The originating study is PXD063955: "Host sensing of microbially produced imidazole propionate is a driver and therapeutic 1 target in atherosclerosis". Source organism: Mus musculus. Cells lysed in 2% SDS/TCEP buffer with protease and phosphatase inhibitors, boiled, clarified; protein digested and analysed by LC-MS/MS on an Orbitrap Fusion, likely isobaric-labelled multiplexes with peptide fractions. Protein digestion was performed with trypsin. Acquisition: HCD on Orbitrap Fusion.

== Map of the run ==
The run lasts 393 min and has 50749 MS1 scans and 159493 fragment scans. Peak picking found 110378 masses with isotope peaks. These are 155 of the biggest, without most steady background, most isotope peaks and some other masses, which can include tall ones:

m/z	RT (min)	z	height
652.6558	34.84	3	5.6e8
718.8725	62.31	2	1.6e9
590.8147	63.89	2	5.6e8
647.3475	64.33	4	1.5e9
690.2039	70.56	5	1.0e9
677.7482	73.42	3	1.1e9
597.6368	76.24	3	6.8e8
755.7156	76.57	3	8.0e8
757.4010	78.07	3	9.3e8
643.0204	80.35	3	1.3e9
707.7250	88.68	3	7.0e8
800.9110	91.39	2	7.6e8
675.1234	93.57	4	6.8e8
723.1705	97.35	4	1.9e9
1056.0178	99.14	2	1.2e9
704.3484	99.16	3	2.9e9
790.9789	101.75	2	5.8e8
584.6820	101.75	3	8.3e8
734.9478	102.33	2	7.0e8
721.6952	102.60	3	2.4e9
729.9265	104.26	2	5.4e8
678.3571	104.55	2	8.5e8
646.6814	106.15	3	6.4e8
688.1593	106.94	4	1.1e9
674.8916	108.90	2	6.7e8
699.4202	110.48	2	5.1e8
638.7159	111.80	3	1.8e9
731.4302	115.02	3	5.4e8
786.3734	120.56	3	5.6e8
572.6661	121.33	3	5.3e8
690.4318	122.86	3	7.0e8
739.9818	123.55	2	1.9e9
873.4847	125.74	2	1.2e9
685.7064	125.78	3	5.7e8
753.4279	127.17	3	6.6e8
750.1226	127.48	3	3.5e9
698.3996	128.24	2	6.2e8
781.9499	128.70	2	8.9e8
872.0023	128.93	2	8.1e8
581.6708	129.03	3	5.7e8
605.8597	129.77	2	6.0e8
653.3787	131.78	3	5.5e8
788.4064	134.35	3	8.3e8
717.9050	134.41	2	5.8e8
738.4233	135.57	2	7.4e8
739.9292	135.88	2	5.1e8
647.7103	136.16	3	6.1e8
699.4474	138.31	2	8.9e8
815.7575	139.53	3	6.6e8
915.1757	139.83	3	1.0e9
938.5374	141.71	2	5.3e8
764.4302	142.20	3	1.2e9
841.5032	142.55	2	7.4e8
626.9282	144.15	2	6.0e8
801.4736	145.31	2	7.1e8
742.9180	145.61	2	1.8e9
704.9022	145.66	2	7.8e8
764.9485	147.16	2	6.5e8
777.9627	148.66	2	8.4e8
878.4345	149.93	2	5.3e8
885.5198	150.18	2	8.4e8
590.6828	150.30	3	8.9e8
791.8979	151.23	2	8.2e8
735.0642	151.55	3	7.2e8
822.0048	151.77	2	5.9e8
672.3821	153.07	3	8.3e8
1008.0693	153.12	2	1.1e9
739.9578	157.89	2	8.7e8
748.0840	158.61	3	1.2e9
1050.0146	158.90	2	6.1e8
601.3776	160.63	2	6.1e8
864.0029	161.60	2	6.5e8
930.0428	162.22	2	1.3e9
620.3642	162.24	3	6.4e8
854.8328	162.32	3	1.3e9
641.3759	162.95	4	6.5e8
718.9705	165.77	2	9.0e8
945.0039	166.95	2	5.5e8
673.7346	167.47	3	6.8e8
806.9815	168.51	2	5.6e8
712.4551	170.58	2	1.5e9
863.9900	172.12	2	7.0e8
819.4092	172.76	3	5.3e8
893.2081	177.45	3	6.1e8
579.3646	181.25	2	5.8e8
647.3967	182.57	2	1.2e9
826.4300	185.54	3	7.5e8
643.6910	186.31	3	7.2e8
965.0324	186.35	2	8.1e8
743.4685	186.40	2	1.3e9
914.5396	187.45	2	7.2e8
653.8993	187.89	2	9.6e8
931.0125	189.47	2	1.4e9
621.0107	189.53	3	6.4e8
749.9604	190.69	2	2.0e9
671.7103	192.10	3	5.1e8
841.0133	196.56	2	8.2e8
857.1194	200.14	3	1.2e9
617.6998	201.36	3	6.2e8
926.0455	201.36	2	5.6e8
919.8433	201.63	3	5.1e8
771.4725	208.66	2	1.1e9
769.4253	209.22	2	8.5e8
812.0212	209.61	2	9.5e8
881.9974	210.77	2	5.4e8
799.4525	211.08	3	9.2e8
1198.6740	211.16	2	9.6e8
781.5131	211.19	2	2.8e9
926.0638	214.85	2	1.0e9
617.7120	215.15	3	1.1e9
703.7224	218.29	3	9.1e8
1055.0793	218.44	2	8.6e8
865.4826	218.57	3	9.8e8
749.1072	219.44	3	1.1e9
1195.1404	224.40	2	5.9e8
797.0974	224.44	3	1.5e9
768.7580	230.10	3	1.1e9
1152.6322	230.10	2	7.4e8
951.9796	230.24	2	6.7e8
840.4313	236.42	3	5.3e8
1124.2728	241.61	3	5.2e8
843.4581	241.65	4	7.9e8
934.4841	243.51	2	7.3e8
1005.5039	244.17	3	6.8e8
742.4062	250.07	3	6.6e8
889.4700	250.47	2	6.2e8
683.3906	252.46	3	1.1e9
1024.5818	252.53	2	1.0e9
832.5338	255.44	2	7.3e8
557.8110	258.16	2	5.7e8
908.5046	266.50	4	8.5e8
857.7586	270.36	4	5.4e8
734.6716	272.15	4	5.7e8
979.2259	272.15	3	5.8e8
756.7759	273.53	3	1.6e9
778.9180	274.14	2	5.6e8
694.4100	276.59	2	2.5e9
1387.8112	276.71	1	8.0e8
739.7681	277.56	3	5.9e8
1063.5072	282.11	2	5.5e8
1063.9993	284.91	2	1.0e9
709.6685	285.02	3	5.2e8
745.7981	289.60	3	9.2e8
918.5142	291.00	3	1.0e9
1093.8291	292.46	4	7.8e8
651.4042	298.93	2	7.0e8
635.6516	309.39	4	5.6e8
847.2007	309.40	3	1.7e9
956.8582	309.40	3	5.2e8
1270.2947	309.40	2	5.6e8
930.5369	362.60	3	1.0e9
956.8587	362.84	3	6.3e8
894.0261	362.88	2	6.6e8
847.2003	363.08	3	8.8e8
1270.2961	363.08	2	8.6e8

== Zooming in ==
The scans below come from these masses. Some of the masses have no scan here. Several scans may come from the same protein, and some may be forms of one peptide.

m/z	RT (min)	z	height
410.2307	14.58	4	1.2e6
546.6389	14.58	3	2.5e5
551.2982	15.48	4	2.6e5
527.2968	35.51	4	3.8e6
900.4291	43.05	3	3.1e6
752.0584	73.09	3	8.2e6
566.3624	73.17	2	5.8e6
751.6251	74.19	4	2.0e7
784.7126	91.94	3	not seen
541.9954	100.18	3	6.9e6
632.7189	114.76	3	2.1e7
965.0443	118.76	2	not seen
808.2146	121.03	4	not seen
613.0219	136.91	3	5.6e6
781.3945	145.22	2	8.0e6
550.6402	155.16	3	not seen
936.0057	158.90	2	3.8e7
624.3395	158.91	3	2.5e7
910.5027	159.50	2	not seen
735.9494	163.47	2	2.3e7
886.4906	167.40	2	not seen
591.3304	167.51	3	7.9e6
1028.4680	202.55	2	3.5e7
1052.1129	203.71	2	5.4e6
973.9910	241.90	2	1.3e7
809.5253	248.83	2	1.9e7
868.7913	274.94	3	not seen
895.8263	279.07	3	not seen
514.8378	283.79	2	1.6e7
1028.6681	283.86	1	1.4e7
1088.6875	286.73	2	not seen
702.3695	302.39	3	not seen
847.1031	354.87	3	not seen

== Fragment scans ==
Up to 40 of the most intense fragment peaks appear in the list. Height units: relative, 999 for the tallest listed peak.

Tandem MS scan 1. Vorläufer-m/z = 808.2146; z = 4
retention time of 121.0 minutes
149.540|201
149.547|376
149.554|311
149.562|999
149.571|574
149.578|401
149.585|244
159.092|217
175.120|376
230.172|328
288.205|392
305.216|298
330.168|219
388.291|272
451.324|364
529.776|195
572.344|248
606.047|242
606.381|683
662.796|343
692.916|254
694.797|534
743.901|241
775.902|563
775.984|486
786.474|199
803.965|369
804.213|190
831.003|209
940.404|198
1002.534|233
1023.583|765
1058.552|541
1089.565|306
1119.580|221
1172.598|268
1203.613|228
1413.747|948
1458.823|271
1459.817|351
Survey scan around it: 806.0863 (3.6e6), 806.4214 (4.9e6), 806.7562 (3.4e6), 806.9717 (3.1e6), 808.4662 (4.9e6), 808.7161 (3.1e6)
Peaks accounted for: y1 +R at 175.120 | y2 +L at 288.205 | y8 at 1002.534 | y9 +S at 1089.565 | y10 +N at 1203.613 | y12 +PL at 1413.747 | b4²⁺ at 572.344 | b6²⁺ +IQ at 692.916 | b7³⁺ +K(+304.21) at 606.381 | prec-NH3⁴⁺ at 803.965 | whole tag at 305.216 | prec-NH3⁴⁺ iso1 at 804.213
Call: (+304.21)-K(+304.21)YENIQK(+304.21)PLNSIQENTELR [probable]

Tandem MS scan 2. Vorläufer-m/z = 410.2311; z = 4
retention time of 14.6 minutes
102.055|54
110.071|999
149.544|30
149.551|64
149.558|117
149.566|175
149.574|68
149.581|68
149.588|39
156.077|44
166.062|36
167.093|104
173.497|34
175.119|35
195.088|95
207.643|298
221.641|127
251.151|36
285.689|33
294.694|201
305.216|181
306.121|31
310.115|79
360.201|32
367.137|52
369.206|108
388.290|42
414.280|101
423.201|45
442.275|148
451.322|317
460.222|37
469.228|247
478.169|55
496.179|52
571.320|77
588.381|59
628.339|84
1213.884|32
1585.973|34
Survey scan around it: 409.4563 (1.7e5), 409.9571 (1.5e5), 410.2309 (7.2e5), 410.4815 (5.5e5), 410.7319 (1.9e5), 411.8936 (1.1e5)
Peaks accounted for: y1 +K(+304.21) at 451.322 | y2 +H at 588.381 | y2²⁺ at 294.694 | b1 +(+304.21)-H at 442.275 | b1²⁺ at 221.641 | b2 +E at 571.320 | b3 +G at 628.339 | b6²⁺ +HGD at 469.228 | b6-H2O²⁺ at 460.222 | a1 at 414.280 | internal GH-CO at 167.093 | internal GH at 195.088 | internal LH at 251.151 | internal HGD at 310.115 | internal GHGD at 367.137 | internal HGDL at 423.201 | E immonium at 102.055 | H immonium at 110.071 | whole tag at 305.216
Call: (+304.21)-HEGHGDLHK(+304.21) [secure]

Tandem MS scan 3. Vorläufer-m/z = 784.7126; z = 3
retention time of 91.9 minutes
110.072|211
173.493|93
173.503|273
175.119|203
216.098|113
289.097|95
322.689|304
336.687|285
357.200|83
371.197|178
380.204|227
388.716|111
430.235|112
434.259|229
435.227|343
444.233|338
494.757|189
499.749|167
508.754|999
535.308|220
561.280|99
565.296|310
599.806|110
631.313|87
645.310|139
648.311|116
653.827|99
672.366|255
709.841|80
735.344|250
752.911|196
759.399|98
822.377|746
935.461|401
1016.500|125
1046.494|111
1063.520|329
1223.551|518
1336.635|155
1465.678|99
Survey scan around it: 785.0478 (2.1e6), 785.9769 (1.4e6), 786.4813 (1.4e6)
Peaks accounted for: y1 +R at 175.119 | y4 +WAE at 561.280 | y5 +S at 648.311 | y6 +S at 735.344 | y7 +S at 822.377 | y8 +L at 935.461 | y9 +Q at 1063.520 | y10 +C(+57.02) at 1223.551 | y11 +L at 1336.635 | y12 +E at 1465.678 | b1 +(+304.21)-E at 434.259 | b2 +T at 535.308 | b3 +H at 672.366 | b3²⁺ at 336.687 | b4 +S at 759.399 | b4²⁺ at 380.204 | b5²⁺ +Q at 444.233 | b6 +E at 1016.500 | b6²⁺ at 508.754 | b7²⁺ +L at 565.296 | b8²⁺ +C(+57.02) at 645.310 | y9-NH3 at 1046.494 | b4-H2O²⁺ at 371.197 | b5-H2O²⁺ at 435.227 | b6-H2O²⁺ at 499.749 | internal SQ at 216.098 | internal C(+57.02)Q at 289.097 | H immonium at 110.072
Call: (+304.21)-ETHSQELC(+57.02)QLSSSWAER [secure]

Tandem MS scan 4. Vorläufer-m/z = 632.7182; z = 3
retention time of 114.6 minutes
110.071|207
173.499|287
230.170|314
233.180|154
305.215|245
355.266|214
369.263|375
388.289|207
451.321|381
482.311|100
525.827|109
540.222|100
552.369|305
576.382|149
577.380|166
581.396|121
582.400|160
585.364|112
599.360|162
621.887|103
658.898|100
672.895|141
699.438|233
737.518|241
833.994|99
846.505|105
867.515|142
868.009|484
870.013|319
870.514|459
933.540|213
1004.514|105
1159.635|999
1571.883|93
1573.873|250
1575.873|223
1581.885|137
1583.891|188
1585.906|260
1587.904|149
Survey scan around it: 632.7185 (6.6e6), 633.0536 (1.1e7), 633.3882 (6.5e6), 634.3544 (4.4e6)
Peaks accounted for: y1 +K(+304.21) at 451.321 | y2 +T at 552.369 | y3 +F at 699.438 | y4 +F at 846.505 | y5 +S at 933.540 | y7 +PE at 1159.635 | b1 +(+304.21)-K(+304.21) at 737.518 | b1²⁺ at 369.263 | b3²⁺ +PE at 482.311 | b4²⁺ +S at 525.827 | b5²⁺ +F at 599.360 | b6²⁺ +F at 672.895 | whole tag at 305.215
Call: (+304.21)-K(+304.21)PESFFTK(+304.21) [secure]

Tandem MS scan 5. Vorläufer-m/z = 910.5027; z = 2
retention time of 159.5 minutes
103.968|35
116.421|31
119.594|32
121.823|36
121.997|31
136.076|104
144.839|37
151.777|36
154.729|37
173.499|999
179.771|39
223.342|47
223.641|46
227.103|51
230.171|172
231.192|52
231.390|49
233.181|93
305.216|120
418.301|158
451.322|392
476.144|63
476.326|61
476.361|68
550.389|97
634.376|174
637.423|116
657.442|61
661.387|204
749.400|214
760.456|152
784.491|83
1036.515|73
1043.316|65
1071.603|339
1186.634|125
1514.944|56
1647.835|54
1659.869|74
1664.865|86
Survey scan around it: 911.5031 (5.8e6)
Peaks accounted for: y1 +K(+304.21) at 451.322 | y2 +V at 550.389 | y3 +S at 637.423 | y4 +F at 784.491 | y7 +GTE at 1071.603 | y8 +N(+0.98) at 1186.634 | b1 +(+304.21)-L at 418.301 | b3 +TD at 634.376 | b4 +N(+0.98) at 749.400 | b7 +GTE at 1036.515 | whole tag at 305.216
Call: (+304.21)-LTDN(+0.98)GTEFSVK(+304.21) [secure]

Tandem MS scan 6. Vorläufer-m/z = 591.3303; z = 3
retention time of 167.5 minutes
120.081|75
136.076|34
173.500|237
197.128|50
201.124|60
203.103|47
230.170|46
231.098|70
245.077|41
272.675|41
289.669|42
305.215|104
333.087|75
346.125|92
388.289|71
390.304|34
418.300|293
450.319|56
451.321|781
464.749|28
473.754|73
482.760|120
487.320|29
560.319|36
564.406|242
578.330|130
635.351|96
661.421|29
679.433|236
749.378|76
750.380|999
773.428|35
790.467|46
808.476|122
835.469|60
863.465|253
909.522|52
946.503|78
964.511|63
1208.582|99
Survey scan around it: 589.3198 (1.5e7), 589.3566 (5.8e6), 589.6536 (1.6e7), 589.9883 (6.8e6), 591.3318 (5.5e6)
Peaks accounted for: y1 +K(+304.21) at 451.321 | y2 +L at 564.406 | y3 +D at 679.433 | y4 +E at 808.476 | y5 +T at 909.522 | b1 +(+304.21)-L at 418.300 | b2 +C(+57.02) at 578.330 | b3 +G at 635.351 | b4 +D at 750.380 | b5 +L at 863.465 | b6 +T at 964.511 | b8 +ED at 1208.582 | y3-H2O at 661.421 | y4-H2O at 790.467 | b2-H2O at 560.319 | b6-H2O at 946.503 | a1 at 390.304 | a5 at 835.469 | internal TE-CO at 203.103 | internal TE at 231.098 | internal ED at 245.077 | internal C(+57.02)GD at 333.087 | internal TED at 346.125 | whole tag at 305.215
Call: (+304.21)-LC(+57.02)GDLTEDLK(+304.21) [secure]

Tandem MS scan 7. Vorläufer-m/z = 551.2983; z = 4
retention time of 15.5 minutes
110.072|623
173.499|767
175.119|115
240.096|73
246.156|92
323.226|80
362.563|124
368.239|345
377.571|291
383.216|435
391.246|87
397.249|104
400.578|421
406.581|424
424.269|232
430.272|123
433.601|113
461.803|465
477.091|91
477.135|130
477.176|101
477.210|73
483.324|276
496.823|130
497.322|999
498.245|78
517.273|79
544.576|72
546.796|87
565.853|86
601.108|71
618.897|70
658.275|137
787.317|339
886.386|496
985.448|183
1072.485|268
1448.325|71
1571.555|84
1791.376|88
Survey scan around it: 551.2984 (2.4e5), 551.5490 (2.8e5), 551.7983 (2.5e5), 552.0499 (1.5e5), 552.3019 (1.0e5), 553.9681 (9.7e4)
Peaks accounted for: y1 +R at 175.119 | y2 +A at 246.156 | y3 +H at 383.216 | y4 +D at 498.245 | y5 +C(+57.02) at 658.275 | y6 +E at 787.317 | y7 +V at 886.386 | y8 +V at 985.448 | y9 +S at 1072.485 | b3²⁺ +(+304.21)-K(+304.21)AN at 461.803 | b4²⁺ +A at 497.322 | b5²⁺ +H at 565.853 | b5³⁺ at 377.571 | b6³⁺ +S at 406.581 | prec-H2O⁴⁺ at 546.796 | H immonium at 110.072
Call: (+304.21)-K(+304.21)ANAHSVVEC(+57.02)DHAR [secure]

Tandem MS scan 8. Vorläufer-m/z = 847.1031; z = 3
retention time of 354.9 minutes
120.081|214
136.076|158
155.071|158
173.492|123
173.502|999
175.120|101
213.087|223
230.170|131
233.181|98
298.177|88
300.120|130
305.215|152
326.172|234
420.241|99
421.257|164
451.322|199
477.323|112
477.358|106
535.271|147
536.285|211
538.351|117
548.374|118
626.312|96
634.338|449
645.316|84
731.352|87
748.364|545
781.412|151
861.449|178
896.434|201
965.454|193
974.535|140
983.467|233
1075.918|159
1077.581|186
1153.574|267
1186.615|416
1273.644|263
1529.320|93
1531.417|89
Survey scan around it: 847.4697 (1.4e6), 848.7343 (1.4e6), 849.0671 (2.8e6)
Peaks accounted for: y1 +R at 175.120 | y3 +FV at 421.257 | y4 +D at 536.285 | y6 +PD at 748.364 | y7 +L at 861.449 | y8 +L at 974.535 | y10 +PD at 1186.615 | y11 +S at 1273.644 | b1 +(+304.21)-N(+0.98) at 420.241 | b2 +D at 535.271 | b3 +V at 634.338 | b4 +F at 781.412 | b5 +D at 896.434 | b6 +S at 983.467 | b8 +LG at 1153.574 | b6-H2O at 965.454 | internal PD at 213.087 | internal ISP at 298.177 | internal SPD at 300.120 | internal PDL at 326.172 | F immonium at 120.081 | whole tag at 305.215
Call: (+304.21)-N(+0.98)DVFDSLGISPDLLPDDFVR [secure]

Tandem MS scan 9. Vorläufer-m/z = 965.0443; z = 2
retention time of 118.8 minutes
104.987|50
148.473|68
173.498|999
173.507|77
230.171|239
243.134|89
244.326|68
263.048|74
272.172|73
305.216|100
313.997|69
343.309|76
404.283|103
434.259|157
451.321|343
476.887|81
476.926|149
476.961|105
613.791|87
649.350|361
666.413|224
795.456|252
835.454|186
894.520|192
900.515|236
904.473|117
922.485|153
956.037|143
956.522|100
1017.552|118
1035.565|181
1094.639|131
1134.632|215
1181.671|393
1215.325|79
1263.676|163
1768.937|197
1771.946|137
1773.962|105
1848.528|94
Peaks accounted for: y1 +K(+304.21) at 451.321 | y3 +SQ at 666.413 | y4 +E at 795.456 | y5 +V at 894.520 | y7 +SL at 1094.639 | y8 +S at 1181.671 | b1 +(+304.21)-E at 434.259 | b3 +NT at 649.350 | b5 +VS at 835.454 | b6 +S at 922.485 | b7 +L at 1035.565 | b8 +V at 1134.632 | b9 +E at 1263.676 | b6-H2O at 904.473 | b7-H2O at 1017.552 | prec-H2O²⁺ at 956.037 | prec-NH3²⁺ at 956.522 | whole tag at 305.216
Call: (+304.21)-ENTVSSLVESQK(+304.21) [secure]

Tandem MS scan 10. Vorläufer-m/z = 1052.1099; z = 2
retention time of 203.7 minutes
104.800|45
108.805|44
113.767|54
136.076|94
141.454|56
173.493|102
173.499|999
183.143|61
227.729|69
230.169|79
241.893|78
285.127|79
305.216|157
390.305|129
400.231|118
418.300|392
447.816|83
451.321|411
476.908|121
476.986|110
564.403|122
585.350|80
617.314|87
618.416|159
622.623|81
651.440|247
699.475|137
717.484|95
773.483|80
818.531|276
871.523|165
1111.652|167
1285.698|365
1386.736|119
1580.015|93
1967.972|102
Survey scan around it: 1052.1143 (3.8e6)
Peaks accounted for: y1 +K(+304.21) at 451.321 | y2 +I at 564.403 | y3 +S at 651.440 | y5 +GY at 871.523 | y9 at 1285.698 | y10 +T at 1386.736 | b1 +(+304.21)-L at 418.300 | b3 +LS at 618.416 | b4 +V at 717.484 | b5 +T at 818.531 | b4-H2O at 699.475 | a1 at 390.305 | Y immonium at 136.076 | whole tag at 305.216
Call: (+304.21)-LLSVTPTSEGYSIK(+304.21) [secure]

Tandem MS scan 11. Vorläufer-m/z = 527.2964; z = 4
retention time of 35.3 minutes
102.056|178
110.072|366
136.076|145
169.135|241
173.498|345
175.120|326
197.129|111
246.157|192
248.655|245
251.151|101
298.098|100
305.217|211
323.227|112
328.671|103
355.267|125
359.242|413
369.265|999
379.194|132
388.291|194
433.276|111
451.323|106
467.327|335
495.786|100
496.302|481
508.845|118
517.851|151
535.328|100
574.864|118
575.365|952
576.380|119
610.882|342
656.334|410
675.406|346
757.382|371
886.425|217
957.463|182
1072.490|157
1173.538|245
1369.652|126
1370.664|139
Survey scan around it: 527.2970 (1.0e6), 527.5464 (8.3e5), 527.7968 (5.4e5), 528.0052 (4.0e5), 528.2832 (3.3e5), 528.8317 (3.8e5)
Peaks accounted for: y1 +R at 175.120 | y2 +A at 246.157 | y3 +L at 359.242 | y4 +H at 496.302 | y4²⁺ at 248.655 | y5 +C(+57.02) at 656.334 | y5²⁺ at 328.671 | y6 +T at 757.382 | y6²⁺ at 379.194 | y7 +E at 886.425 | y8 +A at 957.463 | y9 +D at 1072.490 | y10 +T at 1173.538 | y12 +PV at 1369.652 | b1²⁺ +(+304.21)-K(+304.21) at 369.265 | b3²⁺ +PV at 467.327 | b4²⁺ +T at 517.851 | b5²⁺ +D at 575.365 | b6²⁺ +A at 610.882 | b7²⁺ +E at 675.406 | b4-H2O²⁺ at 508.845 | internal PV-CO at 169.135 | internal PV at 197.129 | internal HL at 251.151 | internal C(+57.02)H at 298.098 | E immonium at 102.056 | H immonium at 110.072 | whole tag at 305.217 | y12 iso1 at 1370.664
Call: (+304.21)-K(+304.21)PVTDAETC(+57.02)HLAR [favoured]

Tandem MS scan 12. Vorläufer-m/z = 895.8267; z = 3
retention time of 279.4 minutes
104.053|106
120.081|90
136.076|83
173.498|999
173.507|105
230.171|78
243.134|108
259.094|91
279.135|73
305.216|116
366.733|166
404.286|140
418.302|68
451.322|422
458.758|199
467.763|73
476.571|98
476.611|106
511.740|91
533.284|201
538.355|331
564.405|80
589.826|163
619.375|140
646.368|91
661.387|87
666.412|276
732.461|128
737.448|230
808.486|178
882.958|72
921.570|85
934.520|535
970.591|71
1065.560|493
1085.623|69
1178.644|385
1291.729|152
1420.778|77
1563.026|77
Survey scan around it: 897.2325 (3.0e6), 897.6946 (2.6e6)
Peaks accounted for: y1 +K(+304.21) at 451.322 | y2 +S at 538.355 | y3 +Q at 666.412 | y4 +A at 737.448 | y5 +A at 808.486 | y6 +L at 921.570 | b1 +(+304.21)-V at 404.286 | b3 +SQ at 619.375 | b4 +I at 732.461 | b6 +SD at 934.520 | b7 +M at 1065.560 | b8 +I at 1178.644 | b9 +L at 1291.729 | b10 +E at 1420.778 | internal LE at 243.134 | internal EE at 259.094 | M immonium at 104.053 | whole tag at 305.216
Call: (+304.21)-VSQISDMILEEQSLAAQSK(+304.21) [secure]

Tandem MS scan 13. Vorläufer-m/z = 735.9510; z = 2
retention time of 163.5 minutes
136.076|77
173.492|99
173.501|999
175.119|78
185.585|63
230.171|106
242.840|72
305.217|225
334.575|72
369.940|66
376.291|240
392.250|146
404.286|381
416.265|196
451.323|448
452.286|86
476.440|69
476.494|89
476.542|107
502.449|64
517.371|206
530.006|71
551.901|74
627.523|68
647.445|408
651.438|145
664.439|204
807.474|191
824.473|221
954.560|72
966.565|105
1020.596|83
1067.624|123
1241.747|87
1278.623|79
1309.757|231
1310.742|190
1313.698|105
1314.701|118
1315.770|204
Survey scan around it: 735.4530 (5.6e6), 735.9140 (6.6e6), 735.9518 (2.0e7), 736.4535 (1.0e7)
Peaks accounted for: y1 +K(+304.21) at 451.323 | y3 +PV at 647.445 | y4 +C(+57.02) at 807.474 | y6 +LF at 1067.624 | b1 +(+304.21)-V at 404.286 | b2 +L at 517.371 | b3 +F at 664.439 | b4 +C(+57.02) at 824.473 | b6 +PV at 1020.596 | a1 at 376.291 | whole tag at 305.217
Call: (+304.21)-VLFC(+57.02)PVK(+304.21) [secure]

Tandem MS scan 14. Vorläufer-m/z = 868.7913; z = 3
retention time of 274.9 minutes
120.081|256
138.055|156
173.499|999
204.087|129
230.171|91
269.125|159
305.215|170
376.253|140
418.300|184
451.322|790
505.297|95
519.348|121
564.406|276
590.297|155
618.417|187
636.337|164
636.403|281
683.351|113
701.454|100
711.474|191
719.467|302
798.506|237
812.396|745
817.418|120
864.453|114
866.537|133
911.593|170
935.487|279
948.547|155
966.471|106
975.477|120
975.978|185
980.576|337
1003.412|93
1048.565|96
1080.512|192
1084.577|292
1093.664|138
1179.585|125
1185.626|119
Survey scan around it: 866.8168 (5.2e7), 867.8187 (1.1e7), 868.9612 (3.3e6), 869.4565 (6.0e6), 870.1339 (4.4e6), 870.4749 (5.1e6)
Peaks accounted for: y7 at 817.418 | y10 +PAV at 1084.577 | y11 +T at 1185.626 | b1 +(+304.21)-A at 376.253 | b2 +E at 505.297 | b3 +M at 636.337 | b5 +ID at 864.453 | b6 +A at 935.487 | b7 +L at 1048.565 | whole tag at 305.215
Call: (+304.21)-AEMIDALANSVTPAVSVNNEVR [probable]
Likely also present: (+304.21)-AFC(+57.02)EPGNVENNGVLSFIK(+304.21)/3 at m/z 868.46, with y1 at 451.322 | y2 at 564.406 | b3 at 683.351 | y3 at 711.474 | y4 at 798.506 | b4 at 812.396 | y5 at 911.593 | b6 at 966.471 | b7 at 1080.512 | b8 at 1179.585

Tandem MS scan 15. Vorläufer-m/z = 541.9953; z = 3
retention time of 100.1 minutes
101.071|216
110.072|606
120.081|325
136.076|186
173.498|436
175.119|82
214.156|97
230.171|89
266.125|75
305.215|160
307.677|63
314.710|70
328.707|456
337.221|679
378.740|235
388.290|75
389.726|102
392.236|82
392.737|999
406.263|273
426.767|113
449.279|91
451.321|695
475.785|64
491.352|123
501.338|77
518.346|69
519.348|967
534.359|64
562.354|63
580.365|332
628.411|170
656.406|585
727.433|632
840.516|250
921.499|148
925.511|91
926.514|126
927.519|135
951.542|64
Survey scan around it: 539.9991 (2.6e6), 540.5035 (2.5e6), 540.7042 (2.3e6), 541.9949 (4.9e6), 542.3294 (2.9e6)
Peaks accounted for: y1 +K(+304.21) at 451.321 | y2 +E at 580.365 | y3 +F at 727.433 | y4 +I at 840.516 | b1 +(+304.21)-T at 406.263 | b2 +L at 519.348 | b3 +H at 656.406 | b3²⁺ at 328.707 | b4²⁺ +Q at 392.737 | b5²⁺ +I at 449.279 | y2-H2O at 562.354 | y5-NH3 at 951.542 | y5-H2O²⁺ at 475.785 | b2-H2O at 501.338 | a2 at 491.352 | a3 at 628.411 | internal HQ at 266.125 | Q immonium at 101.071 | H immonium at 110.072 | F immonium at 120.081 | whole tag at 305.215
Call: (+304.21)-TLHQIFEK(+304.21) [secure]

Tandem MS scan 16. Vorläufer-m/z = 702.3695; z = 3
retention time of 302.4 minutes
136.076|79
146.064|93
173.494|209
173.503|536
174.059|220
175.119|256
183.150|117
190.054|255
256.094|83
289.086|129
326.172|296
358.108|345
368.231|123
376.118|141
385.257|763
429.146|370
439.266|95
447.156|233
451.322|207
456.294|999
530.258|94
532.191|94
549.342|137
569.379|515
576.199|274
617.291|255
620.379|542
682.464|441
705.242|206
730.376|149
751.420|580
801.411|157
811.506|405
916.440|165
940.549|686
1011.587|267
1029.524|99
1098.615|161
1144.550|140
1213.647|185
Peaks accounted for: y1 +R at 175.119 | y4 +PEE at 530.258 | y5 +S at 617.291 | y6 +L at 730.376 | y7 +A at 801.411 | y8 +D at 916.440 | y9 +L at 1029.524 | y10 +D at 1144.550 | b2 +(+304.21)-ML at 549.342 | b3 +A at 620.379 | b4 +M at 751.420 | internal PLD at 326.172
Call: (+304.21)-MLAMPLDLDALSPEER [secure]

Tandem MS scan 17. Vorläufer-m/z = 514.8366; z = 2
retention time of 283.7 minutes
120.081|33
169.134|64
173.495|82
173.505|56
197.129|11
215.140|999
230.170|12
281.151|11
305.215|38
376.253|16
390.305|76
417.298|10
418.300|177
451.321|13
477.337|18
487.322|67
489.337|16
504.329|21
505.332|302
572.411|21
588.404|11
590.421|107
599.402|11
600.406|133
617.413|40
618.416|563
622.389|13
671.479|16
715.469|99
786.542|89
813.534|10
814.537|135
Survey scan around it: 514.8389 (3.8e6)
Peaks accounted for: y2 +PV at 215.140 | b1 +(+304.21)-L at 418.300 | b2 +S at 505.332 | b3 +L at 618.416 | b4 +P at 715.469 | b5 +V at 814.537 | y2-H2O at 197.129 | b2-H2O at 487.322 | b3-H2O at 600.406 | a1 at 390.305 | a2 at 477.337 | a3 at 590.421 | a5 at 786.542 | whole tag at 305.215
Call: (+304.21)-LSLPVPV [probable]; (+304.21)-ISLPVPV [outside chance]

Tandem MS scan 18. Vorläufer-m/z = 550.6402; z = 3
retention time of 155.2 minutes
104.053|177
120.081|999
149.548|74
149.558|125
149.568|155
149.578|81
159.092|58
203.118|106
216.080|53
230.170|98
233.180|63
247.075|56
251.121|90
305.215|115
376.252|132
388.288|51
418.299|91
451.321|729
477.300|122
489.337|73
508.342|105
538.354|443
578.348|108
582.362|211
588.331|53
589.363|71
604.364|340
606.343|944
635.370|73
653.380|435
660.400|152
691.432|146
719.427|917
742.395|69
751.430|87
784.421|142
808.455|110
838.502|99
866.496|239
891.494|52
Peaks accounted for: y1 +K(+304.21) at 451.321 | y2 +S at 538.354 | y3 +D at 653.380 | y4 +M at 784.421 | b1 +(+304.21)-A at 376.252 | b2 +T at 477.300 | b3 +E at 606.343 | b4 +L at 719.427 | b5 +F at 866.496 | y3-H2O at 635.370 | b3-H2O at 588.331 | a3 at 578.348 | a4 at 691.432 | a5 at 838.502 | internal MD at 247.075 | M immonium at 104.053 | F immonium at 120.081 | whole tag at 305.215
Call: (+304.21)-ATELFMDSK(+304.21) [secure]

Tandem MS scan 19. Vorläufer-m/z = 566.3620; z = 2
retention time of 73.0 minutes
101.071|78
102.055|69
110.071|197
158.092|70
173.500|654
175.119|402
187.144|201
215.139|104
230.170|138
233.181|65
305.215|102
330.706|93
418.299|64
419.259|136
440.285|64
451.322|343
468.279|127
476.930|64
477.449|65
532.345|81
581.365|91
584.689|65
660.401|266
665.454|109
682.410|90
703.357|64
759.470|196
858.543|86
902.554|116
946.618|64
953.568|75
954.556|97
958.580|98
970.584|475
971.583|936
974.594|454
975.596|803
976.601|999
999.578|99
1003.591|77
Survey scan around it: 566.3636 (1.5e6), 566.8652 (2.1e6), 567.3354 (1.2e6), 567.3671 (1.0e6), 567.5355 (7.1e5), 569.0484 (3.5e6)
Peaks accounted for: y1 +R at 175.119 | b1 +(+304.21)-N at 419.259 | b2 +I at 532.345 | b3 +Q at 660.401 | b4 +V at 759.470 | b5 +V at 858.543 | y1-NH3 at 158.092 | Q immonium at 101.071 | whole tag at 305.215
Call: (+304.21)-NIQVVVR [probable]

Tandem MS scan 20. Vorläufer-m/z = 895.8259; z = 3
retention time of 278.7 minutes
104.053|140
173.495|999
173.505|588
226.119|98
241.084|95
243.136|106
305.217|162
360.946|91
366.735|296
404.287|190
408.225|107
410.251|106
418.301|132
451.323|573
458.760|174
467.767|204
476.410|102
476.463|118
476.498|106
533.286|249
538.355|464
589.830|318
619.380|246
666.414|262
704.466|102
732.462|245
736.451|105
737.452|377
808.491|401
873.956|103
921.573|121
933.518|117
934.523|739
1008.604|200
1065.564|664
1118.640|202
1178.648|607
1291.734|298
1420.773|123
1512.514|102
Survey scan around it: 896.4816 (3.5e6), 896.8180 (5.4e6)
The same precursor as scan 12. Shared peaks include scan 12's b9, b10, y1, y2, y3, y4, y5 and y6.
Peaks accounted for: y1 +K(+304.21) at 451.323 | y2 +S at 538.355 | y3 +Q at 666.414 | y4 +A at 737.452 | y5 +A at 808.491 | y6 +L at 921.573 | y7 +S at 1008.604 | b1 +(+304.21)-V at 404.287 | b3 +SQ at 619.380 | b4 +I at 732.462 | b6 +SD at 934.523 | b7 +M at 1065.564 | b8 +I at 1178.648 | b9 +L at 1291.734 | b10 +E at 1420.773 | a4 at 704.466 | internal LE at 243.136 | M immonium at 104.053 | whole tag at 305.217
Call: (+304.21)-VSQISDMILEEQSLAAQSK(+304.21) [secure]

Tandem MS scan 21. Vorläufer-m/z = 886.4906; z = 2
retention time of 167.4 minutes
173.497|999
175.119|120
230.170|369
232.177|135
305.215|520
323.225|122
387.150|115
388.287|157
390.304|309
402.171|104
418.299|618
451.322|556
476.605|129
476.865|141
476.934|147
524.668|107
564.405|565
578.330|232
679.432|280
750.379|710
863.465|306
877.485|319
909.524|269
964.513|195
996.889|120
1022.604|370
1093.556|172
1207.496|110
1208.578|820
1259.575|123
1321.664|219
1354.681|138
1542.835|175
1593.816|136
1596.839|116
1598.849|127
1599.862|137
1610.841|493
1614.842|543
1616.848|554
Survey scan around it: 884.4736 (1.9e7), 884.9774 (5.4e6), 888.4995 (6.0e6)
Same neutral mass as scan 6, in a different charge state and at about the same time. Recurring here: scan 6's b4, b5, b6, b8, y1, y2, y3 and y5.
Peaks accounted for: y1 +K(+304.21) at 451.322 | y2 +L at 564.405 | y3 +D at 679.432 | y5 +TE at 909.524 | y6 +L at 1022.604 | y9 +C(+57.02)GD at 1354.681 | b1 +(+304.21)-L at 418.299 | b2 +C(+57.02) at 578.330 | b4 +GD at 750.379 | b5 +L at 863.465 | b6 +T at 964.513 | b7 +E at 1093.556 | b8 +D at 1208.578 | b9 +L at 1321.664 | a1 at 390.304 | prec-H2O²⁺ at 877.485 | whole tag at 305.215
Call: (+304.21)-LC(+57.02)GDLTEDLK(+304.21) [secure]

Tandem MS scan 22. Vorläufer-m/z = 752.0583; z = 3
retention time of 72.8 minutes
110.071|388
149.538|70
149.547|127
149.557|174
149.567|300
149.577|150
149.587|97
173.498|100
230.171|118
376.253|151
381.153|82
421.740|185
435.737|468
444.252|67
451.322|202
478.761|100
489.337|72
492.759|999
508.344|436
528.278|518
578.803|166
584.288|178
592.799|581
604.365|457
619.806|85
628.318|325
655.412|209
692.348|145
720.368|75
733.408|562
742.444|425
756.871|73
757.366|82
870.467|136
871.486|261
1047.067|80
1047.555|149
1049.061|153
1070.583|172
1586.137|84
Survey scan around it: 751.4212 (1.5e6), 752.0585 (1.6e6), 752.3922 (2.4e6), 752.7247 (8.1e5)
Peaks accounted for: y1 +K(+304.21) at 451.322 | y2 +G at 508.344 | y3 +F at 655.412 | y4 +S at 742.444 | y5 +E at 871.486 | y7 +AQ at 1070.583 | b1 +(+304.21)-A at 376.253 | b2 +I at 489.337 | b3 +D at 604.365 | b4 +E at 733.408 | b5 +H at 870.467 | b5²⁺ at 435.737 | b6²⁺ +N at 492.759 | b7²⁺ +A at 528.278 | b8²⁺ +E at 592.799 | b9²⁺ +A at 628.318 | b10²⁺ +Q at 692.348 | b11²⁺ +E at 756.871 | b8-NH3²⁺ at 584.288 | b9-NH3²⁺ at 619.806 | internal EHN at 381.153 | H immonium at 110.071 | b11²⁺ iso1 at 757.366
Call: (+304.21)-AIDEHNAEAQESFGK(+304.21) [secure]

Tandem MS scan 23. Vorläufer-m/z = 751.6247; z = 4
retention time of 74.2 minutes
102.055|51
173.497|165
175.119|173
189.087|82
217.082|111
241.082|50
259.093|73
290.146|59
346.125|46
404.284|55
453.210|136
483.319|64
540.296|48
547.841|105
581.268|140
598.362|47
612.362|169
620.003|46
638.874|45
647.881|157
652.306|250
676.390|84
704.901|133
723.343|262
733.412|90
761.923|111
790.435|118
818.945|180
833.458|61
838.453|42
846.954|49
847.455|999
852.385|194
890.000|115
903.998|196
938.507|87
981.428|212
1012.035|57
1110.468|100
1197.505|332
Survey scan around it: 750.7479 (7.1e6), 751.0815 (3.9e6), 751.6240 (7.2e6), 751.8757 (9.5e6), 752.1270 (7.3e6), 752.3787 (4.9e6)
Peaks accounted for: y1 +R at 175.119 | y2 +D at 290.146 | y3 +Y at 453.210 | y4 +Q at 581.268 | y5 +A at 652.306 | y6 +A at 723.343 | y7 +E at 852.385 | y8 +E at 981.428 | y9 +E at 1110.468 | y10 +S at 1197.505 | b1 +(+304.21)-V at 404.284 | b3²⁺ +EK(+304.21) at 483.319 | b4²⁺ +E at 547.841 | b5²⁺ +E at 612.362 | b6²⁺ +A at 647.881 | b7²⁺ +G at 676.390 | b8²⁺ +G at 704.901 | b9²⁺ +G at 733.412 | b10²⁺ +G at 761.923 | b11²⁺ +G at 790.435 | b12²⁺ +G at 818.945 | b13²⁺ +G at 847.455 | b14²⁺ +I at 903.998 | b16²⁺ +SE at 1012.035 | b6-H2O²⁺ at 638.874 | b13-H2O²⁺ at 838.453 | b15-H2O²⁺ at 938.507 | internal SE-CO at 189.087 | internal SE at 217.082 | internal EE-H2O at 241.082 | internal EE at 259.093 | internal SEE at 346.125 | E immonium at 102.055
Call: (+304.21)-VEK(+304.21)EEAGGGGGGGISEEEAAQYDR [secure]

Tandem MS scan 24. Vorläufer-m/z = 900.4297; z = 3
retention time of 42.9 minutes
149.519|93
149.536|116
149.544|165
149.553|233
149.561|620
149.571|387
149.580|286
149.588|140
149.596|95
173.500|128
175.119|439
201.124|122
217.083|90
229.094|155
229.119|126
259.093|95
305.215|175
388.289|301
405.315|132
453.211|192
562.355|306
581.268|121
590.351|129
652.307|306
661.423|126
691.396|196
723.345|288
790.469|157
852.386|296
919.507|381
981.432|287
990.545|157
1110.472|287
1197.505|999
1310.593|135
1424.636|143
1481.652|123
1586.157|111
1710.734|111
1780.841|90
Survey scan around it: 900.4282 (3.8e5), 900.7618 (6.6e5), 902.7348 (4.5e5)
Compared with scan 23, this peptide measures about 304.20 Da lighter. Recurring here: scan 23's y3, y4, y5, y6, y7, y8, y9 and y10.
Peaks accounted for: y1 +R at 175.119 | y3 +YD at 453.211 | y4 +Q at 581.268 | y5 +A at 652.307 | y6 +A at 723.345 | y7 +E at 852.386 | y8 +E at 981.432 | y9 +E at 1110.472 | y10 +S at 1197.505 | y11 +I at 1310.593 | y13 +GG at 1424.636 | y14 +G at 1481.652 | b2 +VE at 229.119 | b3 +K(+304.21) at 661.423 | b4 +E at 790.469 | b5 +E at 919.507 | b6 +A at 990.545 | a2 at 201.124 | internal SE at 217.083 | internal GGGG at 229.094 | internal EE at 259.093 | internal EK(+304.21) at 562.355 | internal EK(+304.21)E at 691.396 | whole tag at 305.215
Call: VEK(+304.21)EEAGGGGGGGISEEEAAQYDR [secure]

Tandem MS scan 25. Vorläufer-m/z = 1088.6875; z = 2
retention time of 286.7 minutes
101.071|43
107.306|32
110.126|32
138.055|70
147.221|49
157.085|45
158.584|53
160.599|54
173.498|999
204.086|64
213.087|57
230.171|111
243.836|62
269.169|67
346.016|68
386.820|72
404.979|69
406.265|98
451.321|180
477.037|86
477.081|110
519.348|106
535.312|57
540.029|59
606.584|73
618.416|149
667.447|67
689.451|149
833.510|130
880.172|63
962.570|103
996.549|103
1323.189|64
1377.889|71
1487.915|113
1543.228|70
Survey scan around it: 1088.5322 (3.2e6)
Peaks accounted for: y1 +K(+304.21) at 451.321 | y11 at 1487.915 | b1 +(+304.21)-T at 406.265 | b2 +I at 519.348 | b3 +V at 618.416 | b4 +A at 689.451
Call: (+304.21)-TIVAPSVVSILNINK(+304.21) [probable]

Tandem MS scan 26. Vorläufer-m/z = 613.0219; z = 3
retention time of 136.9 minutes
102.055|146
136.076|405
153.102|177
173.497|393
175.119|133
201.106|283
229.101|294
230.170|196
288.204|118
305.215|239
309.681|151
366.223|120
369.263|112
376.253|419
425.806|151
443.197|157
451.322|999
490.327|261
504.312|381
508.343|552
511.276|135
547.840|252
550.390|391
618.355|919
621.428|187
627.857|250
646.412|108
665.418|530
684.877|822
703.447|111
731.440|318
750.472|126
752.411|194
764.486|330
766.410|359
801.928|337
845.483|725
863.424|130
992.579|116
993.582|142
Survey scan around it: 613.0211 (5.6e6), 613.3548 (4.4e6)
Peaks accounted for: y1 +K(+304.21) at 451.322 | y2 +V at 550.390 | y3 +D at 665.418 | y4 +V at 764.486 | y6 +PM at 992.579 | b1 +(+304.21)-A at 376.253 | b2 +Q at 504.312 | b3 +N at 618.355 | b4 +L at 731.440 | b5 +N at 845.483 | a4 at 703.447 | internal PM-CO at 201.106 | internal PM at 229.101 | internal PMVD at 443.197 | whole tag at 305.215 | y6 iso1 at 993.582
Call: (+304.21)-AQNLNPMVDVK(+304.21) [secure]

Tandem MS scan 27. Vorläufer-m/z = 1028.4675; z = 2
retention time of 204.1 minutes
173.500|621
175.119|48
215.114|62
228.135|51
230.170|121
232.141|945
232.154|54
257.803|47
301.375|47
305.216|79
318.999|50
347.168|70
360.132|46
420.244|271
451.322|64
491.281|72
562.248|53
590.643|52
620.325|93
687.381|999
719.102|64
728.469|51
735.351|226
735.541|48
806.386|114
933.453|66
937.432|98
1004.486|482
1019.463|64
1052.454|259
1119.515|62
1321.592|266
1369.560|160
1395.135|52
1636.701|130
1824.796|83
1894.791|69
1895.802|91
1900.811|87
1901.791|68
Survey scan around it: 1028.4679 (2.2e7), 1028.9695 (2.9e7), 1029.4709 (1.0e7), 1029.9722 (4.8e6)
Peaks accounted for: y1 +R at 175.119 | y2 +G at 232.141 | y3 +D at 347.168 | y7 at 687.381 | y9 +MD at 933.453 | y10 +A at 1004.486 | y11 +D at 1119.515 | y13 +AM at 1321.592 | y16 +AED at 1636.701 | b1 +(+304.21)-D at 420.244 | b2 +A at 491.281 | b3 +E at 620.325 | b4 +D at 735.351 | b5 +A at 806.386 | b6 +M at 937.432 | b7 +D at 1052.454 | b10 +AMD at 1369.560 | b15 at 1824.796 | y2-NH3 at 215.114 | prec-H2O²⁺ at 1019.463 | internal GAV at 228.135 | whole tag at 305.216
Call: (+304.21)-DAEDAMDAMDGAVLDGR [secure]

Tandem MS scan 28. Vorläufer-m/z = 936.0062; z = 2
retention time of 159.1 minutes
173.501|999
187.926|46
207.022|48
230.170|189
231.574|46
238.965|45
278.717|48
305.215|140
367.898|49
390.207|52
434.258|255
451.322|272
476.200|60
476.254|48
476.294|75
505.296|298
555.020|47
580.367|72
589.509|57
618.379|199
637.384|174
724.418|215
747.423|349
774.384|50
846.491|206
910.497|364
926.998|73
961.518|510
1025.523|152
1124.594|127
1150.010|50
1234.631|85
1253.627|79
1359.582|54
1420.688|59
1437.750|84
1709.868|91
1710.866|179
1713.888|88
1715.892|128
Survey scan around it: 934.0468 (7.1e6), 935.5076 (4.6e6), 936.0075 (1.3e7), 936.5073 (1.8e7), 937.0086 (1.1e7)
Peaks accounted for: y1 +K(+304.21) at 451.322 | y2 +E at 580.367 | y3 +G at 637.384 | y4 +S at 724.418 | y5 +W at 910.497 | y6 +D at 1025.523 | y7 +V at 1124.594 | y8 +E at 1253.627 | y10 +AL at 1437.750 | b1 +(+304.21)-E at 434.258 | b2 +A at 505.296 | b3 +L at 618.379 | b4 +E at 747.423 | b5 +V at 846.491 | b6 +D at 961.518 | b8 +WS at 1234.631 | b10 +GE at 1420.688 | prec-H2O²⁺ at 926.998 | whole tag at 305.215
Call: (+304.21)-EALEVDWSGEK(+304.21) [secure]

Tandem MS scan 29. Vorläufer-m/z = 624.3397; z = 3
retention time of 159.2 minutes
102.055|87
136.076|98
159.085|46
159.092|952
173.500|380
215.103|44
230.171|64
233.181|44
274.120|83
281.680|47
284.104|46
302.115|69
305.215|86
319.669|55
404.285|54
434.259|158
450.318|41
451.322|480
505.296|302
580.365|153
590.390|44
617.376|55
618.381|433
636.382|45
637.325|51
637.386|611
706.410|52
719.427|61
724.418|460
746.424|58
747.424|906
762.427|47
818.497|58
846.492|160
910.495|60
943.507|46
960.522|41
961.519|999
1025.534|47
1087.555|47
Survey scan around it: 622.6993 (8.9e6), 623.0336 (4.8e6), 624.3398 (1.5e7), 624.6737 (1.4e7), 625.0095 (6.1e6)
The same neutral mass as scan 28, in a different charge state and at about the same time. Recurring here: scan 28's b5, b6, y1, y2, y3, y4, y5 and y6.
Peaks accounted for: y1 +K(+304.21) at 451.322 | y2 +E at 580.365 | y3 +G at 637.386 | y4 +S at 724.418 | y5 +W at 910.495 | y6 +D at 1025.534 | b1 +(+304.21)-E at 434.259 | b2 +A at 505.296 | b3 +L at 618.381 | b4 +E at 747.424 | b5 +V at 846.492 | b6 +D at 961.519 | y2-H2O²⁺ at 281.680 | y4-H2O at 706.410 | b6-H2O at 943.507 | a3 at 590.390 | a4 at 719.427 | a5 at 818.497 | internal VD at 215.103 | internal WS at 274.120 | internal DW at 302.115 | E immonium at 102.055 | W immonium at 159.092 | whole tag at 305.215
Call: (+304.21)-EALEVDWSGEK(+304.21) [secure]

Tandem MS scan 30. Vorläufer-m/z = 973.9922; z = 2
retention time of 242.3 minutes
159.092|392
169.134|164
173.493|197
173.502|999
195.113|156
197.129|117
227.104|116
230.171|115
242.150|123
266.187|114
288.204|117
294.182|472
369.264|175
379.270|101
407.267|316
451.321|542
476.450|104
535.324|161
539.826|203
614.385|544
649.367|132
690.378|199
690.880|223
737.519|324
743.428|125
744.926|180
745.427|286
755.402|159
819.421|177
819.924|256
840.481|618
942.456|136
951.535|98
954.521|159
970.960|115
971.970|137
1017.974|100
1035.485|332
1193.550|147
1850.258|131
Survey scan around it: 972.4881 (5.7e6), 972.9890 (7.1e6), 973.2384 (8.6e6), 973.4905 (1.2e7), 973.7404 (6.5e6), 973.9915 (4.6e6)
Peaks accounted for: no assignments
Call: not identified

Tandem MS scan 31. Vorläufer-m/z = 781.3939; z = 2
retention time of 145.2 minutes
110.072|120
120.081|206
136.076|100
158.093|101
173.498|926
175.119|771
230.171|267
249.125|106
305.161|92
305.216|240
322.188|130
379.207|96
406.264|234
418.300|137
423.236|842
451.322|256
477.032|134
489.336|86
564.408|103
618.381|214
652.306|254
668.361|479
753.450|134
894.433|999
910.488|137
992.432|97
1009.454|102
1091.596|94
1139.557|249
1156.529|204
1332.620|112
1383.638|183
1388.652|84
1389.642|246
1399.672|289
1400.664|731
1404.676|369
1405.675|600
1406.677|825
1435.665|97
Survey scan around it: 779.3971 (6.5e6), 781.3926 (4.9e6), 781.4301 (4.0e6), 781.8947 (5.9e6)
Peaks accounted for: y1 +R at 175.119 | y2 +F at 322.188 | y3 +T at 423.236 | y5 +ND at 652.306 | y7 +IE at 894.433 | y8 +D at 1009.454 | y9 +F at 1156.529 | b1 +(+304.21)-T at 406.264 | b3 +FD at 668.361 | b5 +IE at 910.488 | b7 +ND at 1139.557 | y1-NH3 at 158.093 | y2-NH3 at 305.161 | y8-NH3 at 992.432 | internal TF at 249.125 | F immonium at 120.081 | whole tag at 305.216
Call: (+304.21)-TFDIENDTFR [secure]

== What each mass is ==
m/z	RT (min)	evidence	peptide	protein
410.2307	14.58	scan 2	(+304.21)-HEGHGDLHK(+304.21)	Slc39a7
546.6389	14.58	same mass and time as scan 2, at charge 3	(+304.21)-HEGHGDLHK(+304.21)	Slc39a7
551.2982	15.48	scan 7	(+304.21)-K(+304.21)ANAHSVVEC(+57.02)DHAR	Kif11
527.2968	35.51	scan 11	(+304.21)-K(+304.21)PVTDAETC(+57.02)HLAR (uncertain)	-
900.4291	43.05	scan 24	VEK(+304.21)EEAGGGGGGGISEEEAAQYDR	Sae1
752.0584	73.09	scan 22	(+304.21)-AIDEHNAEAQESFGK(+304.21)	Kif11
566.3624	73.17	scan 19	(+304.21)-NIQVVVR	Kif11
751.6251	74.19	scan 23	(+304.21)-VEK(+304.21)EEAGGGGGGGISEEEAAQYDR	Sae1
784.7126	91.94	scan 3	(+304.21)-ETHSQELC(+57.02)QLSSSWAER	Kif11
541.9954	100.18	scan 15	(+304.21)-TLHQIFEK(+304.21)	Kif11
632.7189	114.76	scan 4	(+304.21)-K(+304.21)PESFFTK(+304.21)	Sae1
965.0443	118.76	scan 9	(+304.21)-ENTVSSLVESQK(+304.21)	Kif11
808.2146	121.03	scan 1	(+304.21)-K(+304.21)YENIQK(+304.21)PLNSIQENTELR	Kif11
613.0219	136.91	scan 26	(+304.21)-AQNLNPMVDVK(+304.21)	Sae1
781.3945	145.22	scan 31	(+304.21)-TFDIENDTFR	Kdelr3
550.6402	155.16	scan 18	(+304.21)-ATELFMDSK(+304.21)	Kif11
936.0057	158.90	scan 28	(+304.21)-EALEVDWSGEK(+304.21)	Sae1
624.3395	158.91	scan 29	(+304.21)-EALEVDWSGEK(+304.21)	Sae1
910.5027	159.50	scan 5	(+304.21)-LTDN(+0.98)GTEFSVK(+304.21)	Kif11
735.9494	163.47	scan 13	(+304.21)-VLFC(+57.02)PVK(+304.21)	Sae1
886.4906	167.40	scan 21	(+304.21)-LC(+57.02)GDLTEDLK(+304.21)	Kif11
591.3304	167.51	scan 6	(+304.21)-LC(+57.02)GDLTEDLK(+304.21)	Kif11
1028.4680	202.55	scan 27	(+304.21)-DAEDAMDAMDGAVLDGR	Srsf2
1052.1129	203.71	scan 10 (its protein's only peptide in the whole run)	(+304.21)-LLSVTPTSEGYSIK(+304.21)	Adissp (rests on one peptide)
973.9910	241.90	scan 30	no label	-
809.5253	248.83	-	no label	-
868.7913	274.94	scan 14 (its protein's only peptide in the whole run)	(+304.21)-AEMIDALANSVTPAVSVNNEVR	Taf2 (rests on one peptide)
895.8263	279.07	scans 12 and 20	(+304.21)-VSQISDMILEEQSLAAQSK(+304.21)	Kif11
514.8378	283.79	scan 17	(+304.21)-LSLPVPV	Kdelr3 (or a close relative)
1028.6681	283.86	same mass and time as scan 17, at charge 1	(+304.21)-LSLPVPV	Kdelr3 (or a close relative)
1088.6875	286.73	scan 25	(+304.21)-TIVAPSVVSILNINK(+304.21)	Kif11
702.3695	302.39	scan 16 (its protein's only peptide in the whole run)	(+304.21)-MLAMPLDLDALSPEER	Mrpl55 (rests on one peptide)
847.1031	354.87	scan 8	(+304.21)-N(+0.98)DVFDSLGISPDLLPDDFVR	Sae1

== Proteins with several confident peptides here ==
- Scans 1, 3, 5, 6, 7, 9, 12, 15, 18, 19, 20, 21, 22 and 25: 12 peptides of Kinesin-like protein KIF11 (Kif11, Q6P9P6). These scans cover residues 17-23, 33-46, 138-156, 435-443, 521-535, 599-617, 637-651, 690-711, 715-731 and 738-756 of its 1052 residues.
- Scans 4, 8, 13, 23, 24, 26, 28 and 29: 6 peptides of SUMO-activating enzyme subunit 1 (Sae1, Q9R1T2). These scans cover residues 2-25, 103-113, 122-129, 215-232 and 278-297 of its 350 residues.
- Scans 17 and 31: 2 peptides of ER lumen protein-retaining receptor 3 (Kdelr3, Q8R1L4). These scans cover residues 85-94 and 208-214 of its 214 residues. 1 of the peptides could also come from a close relative.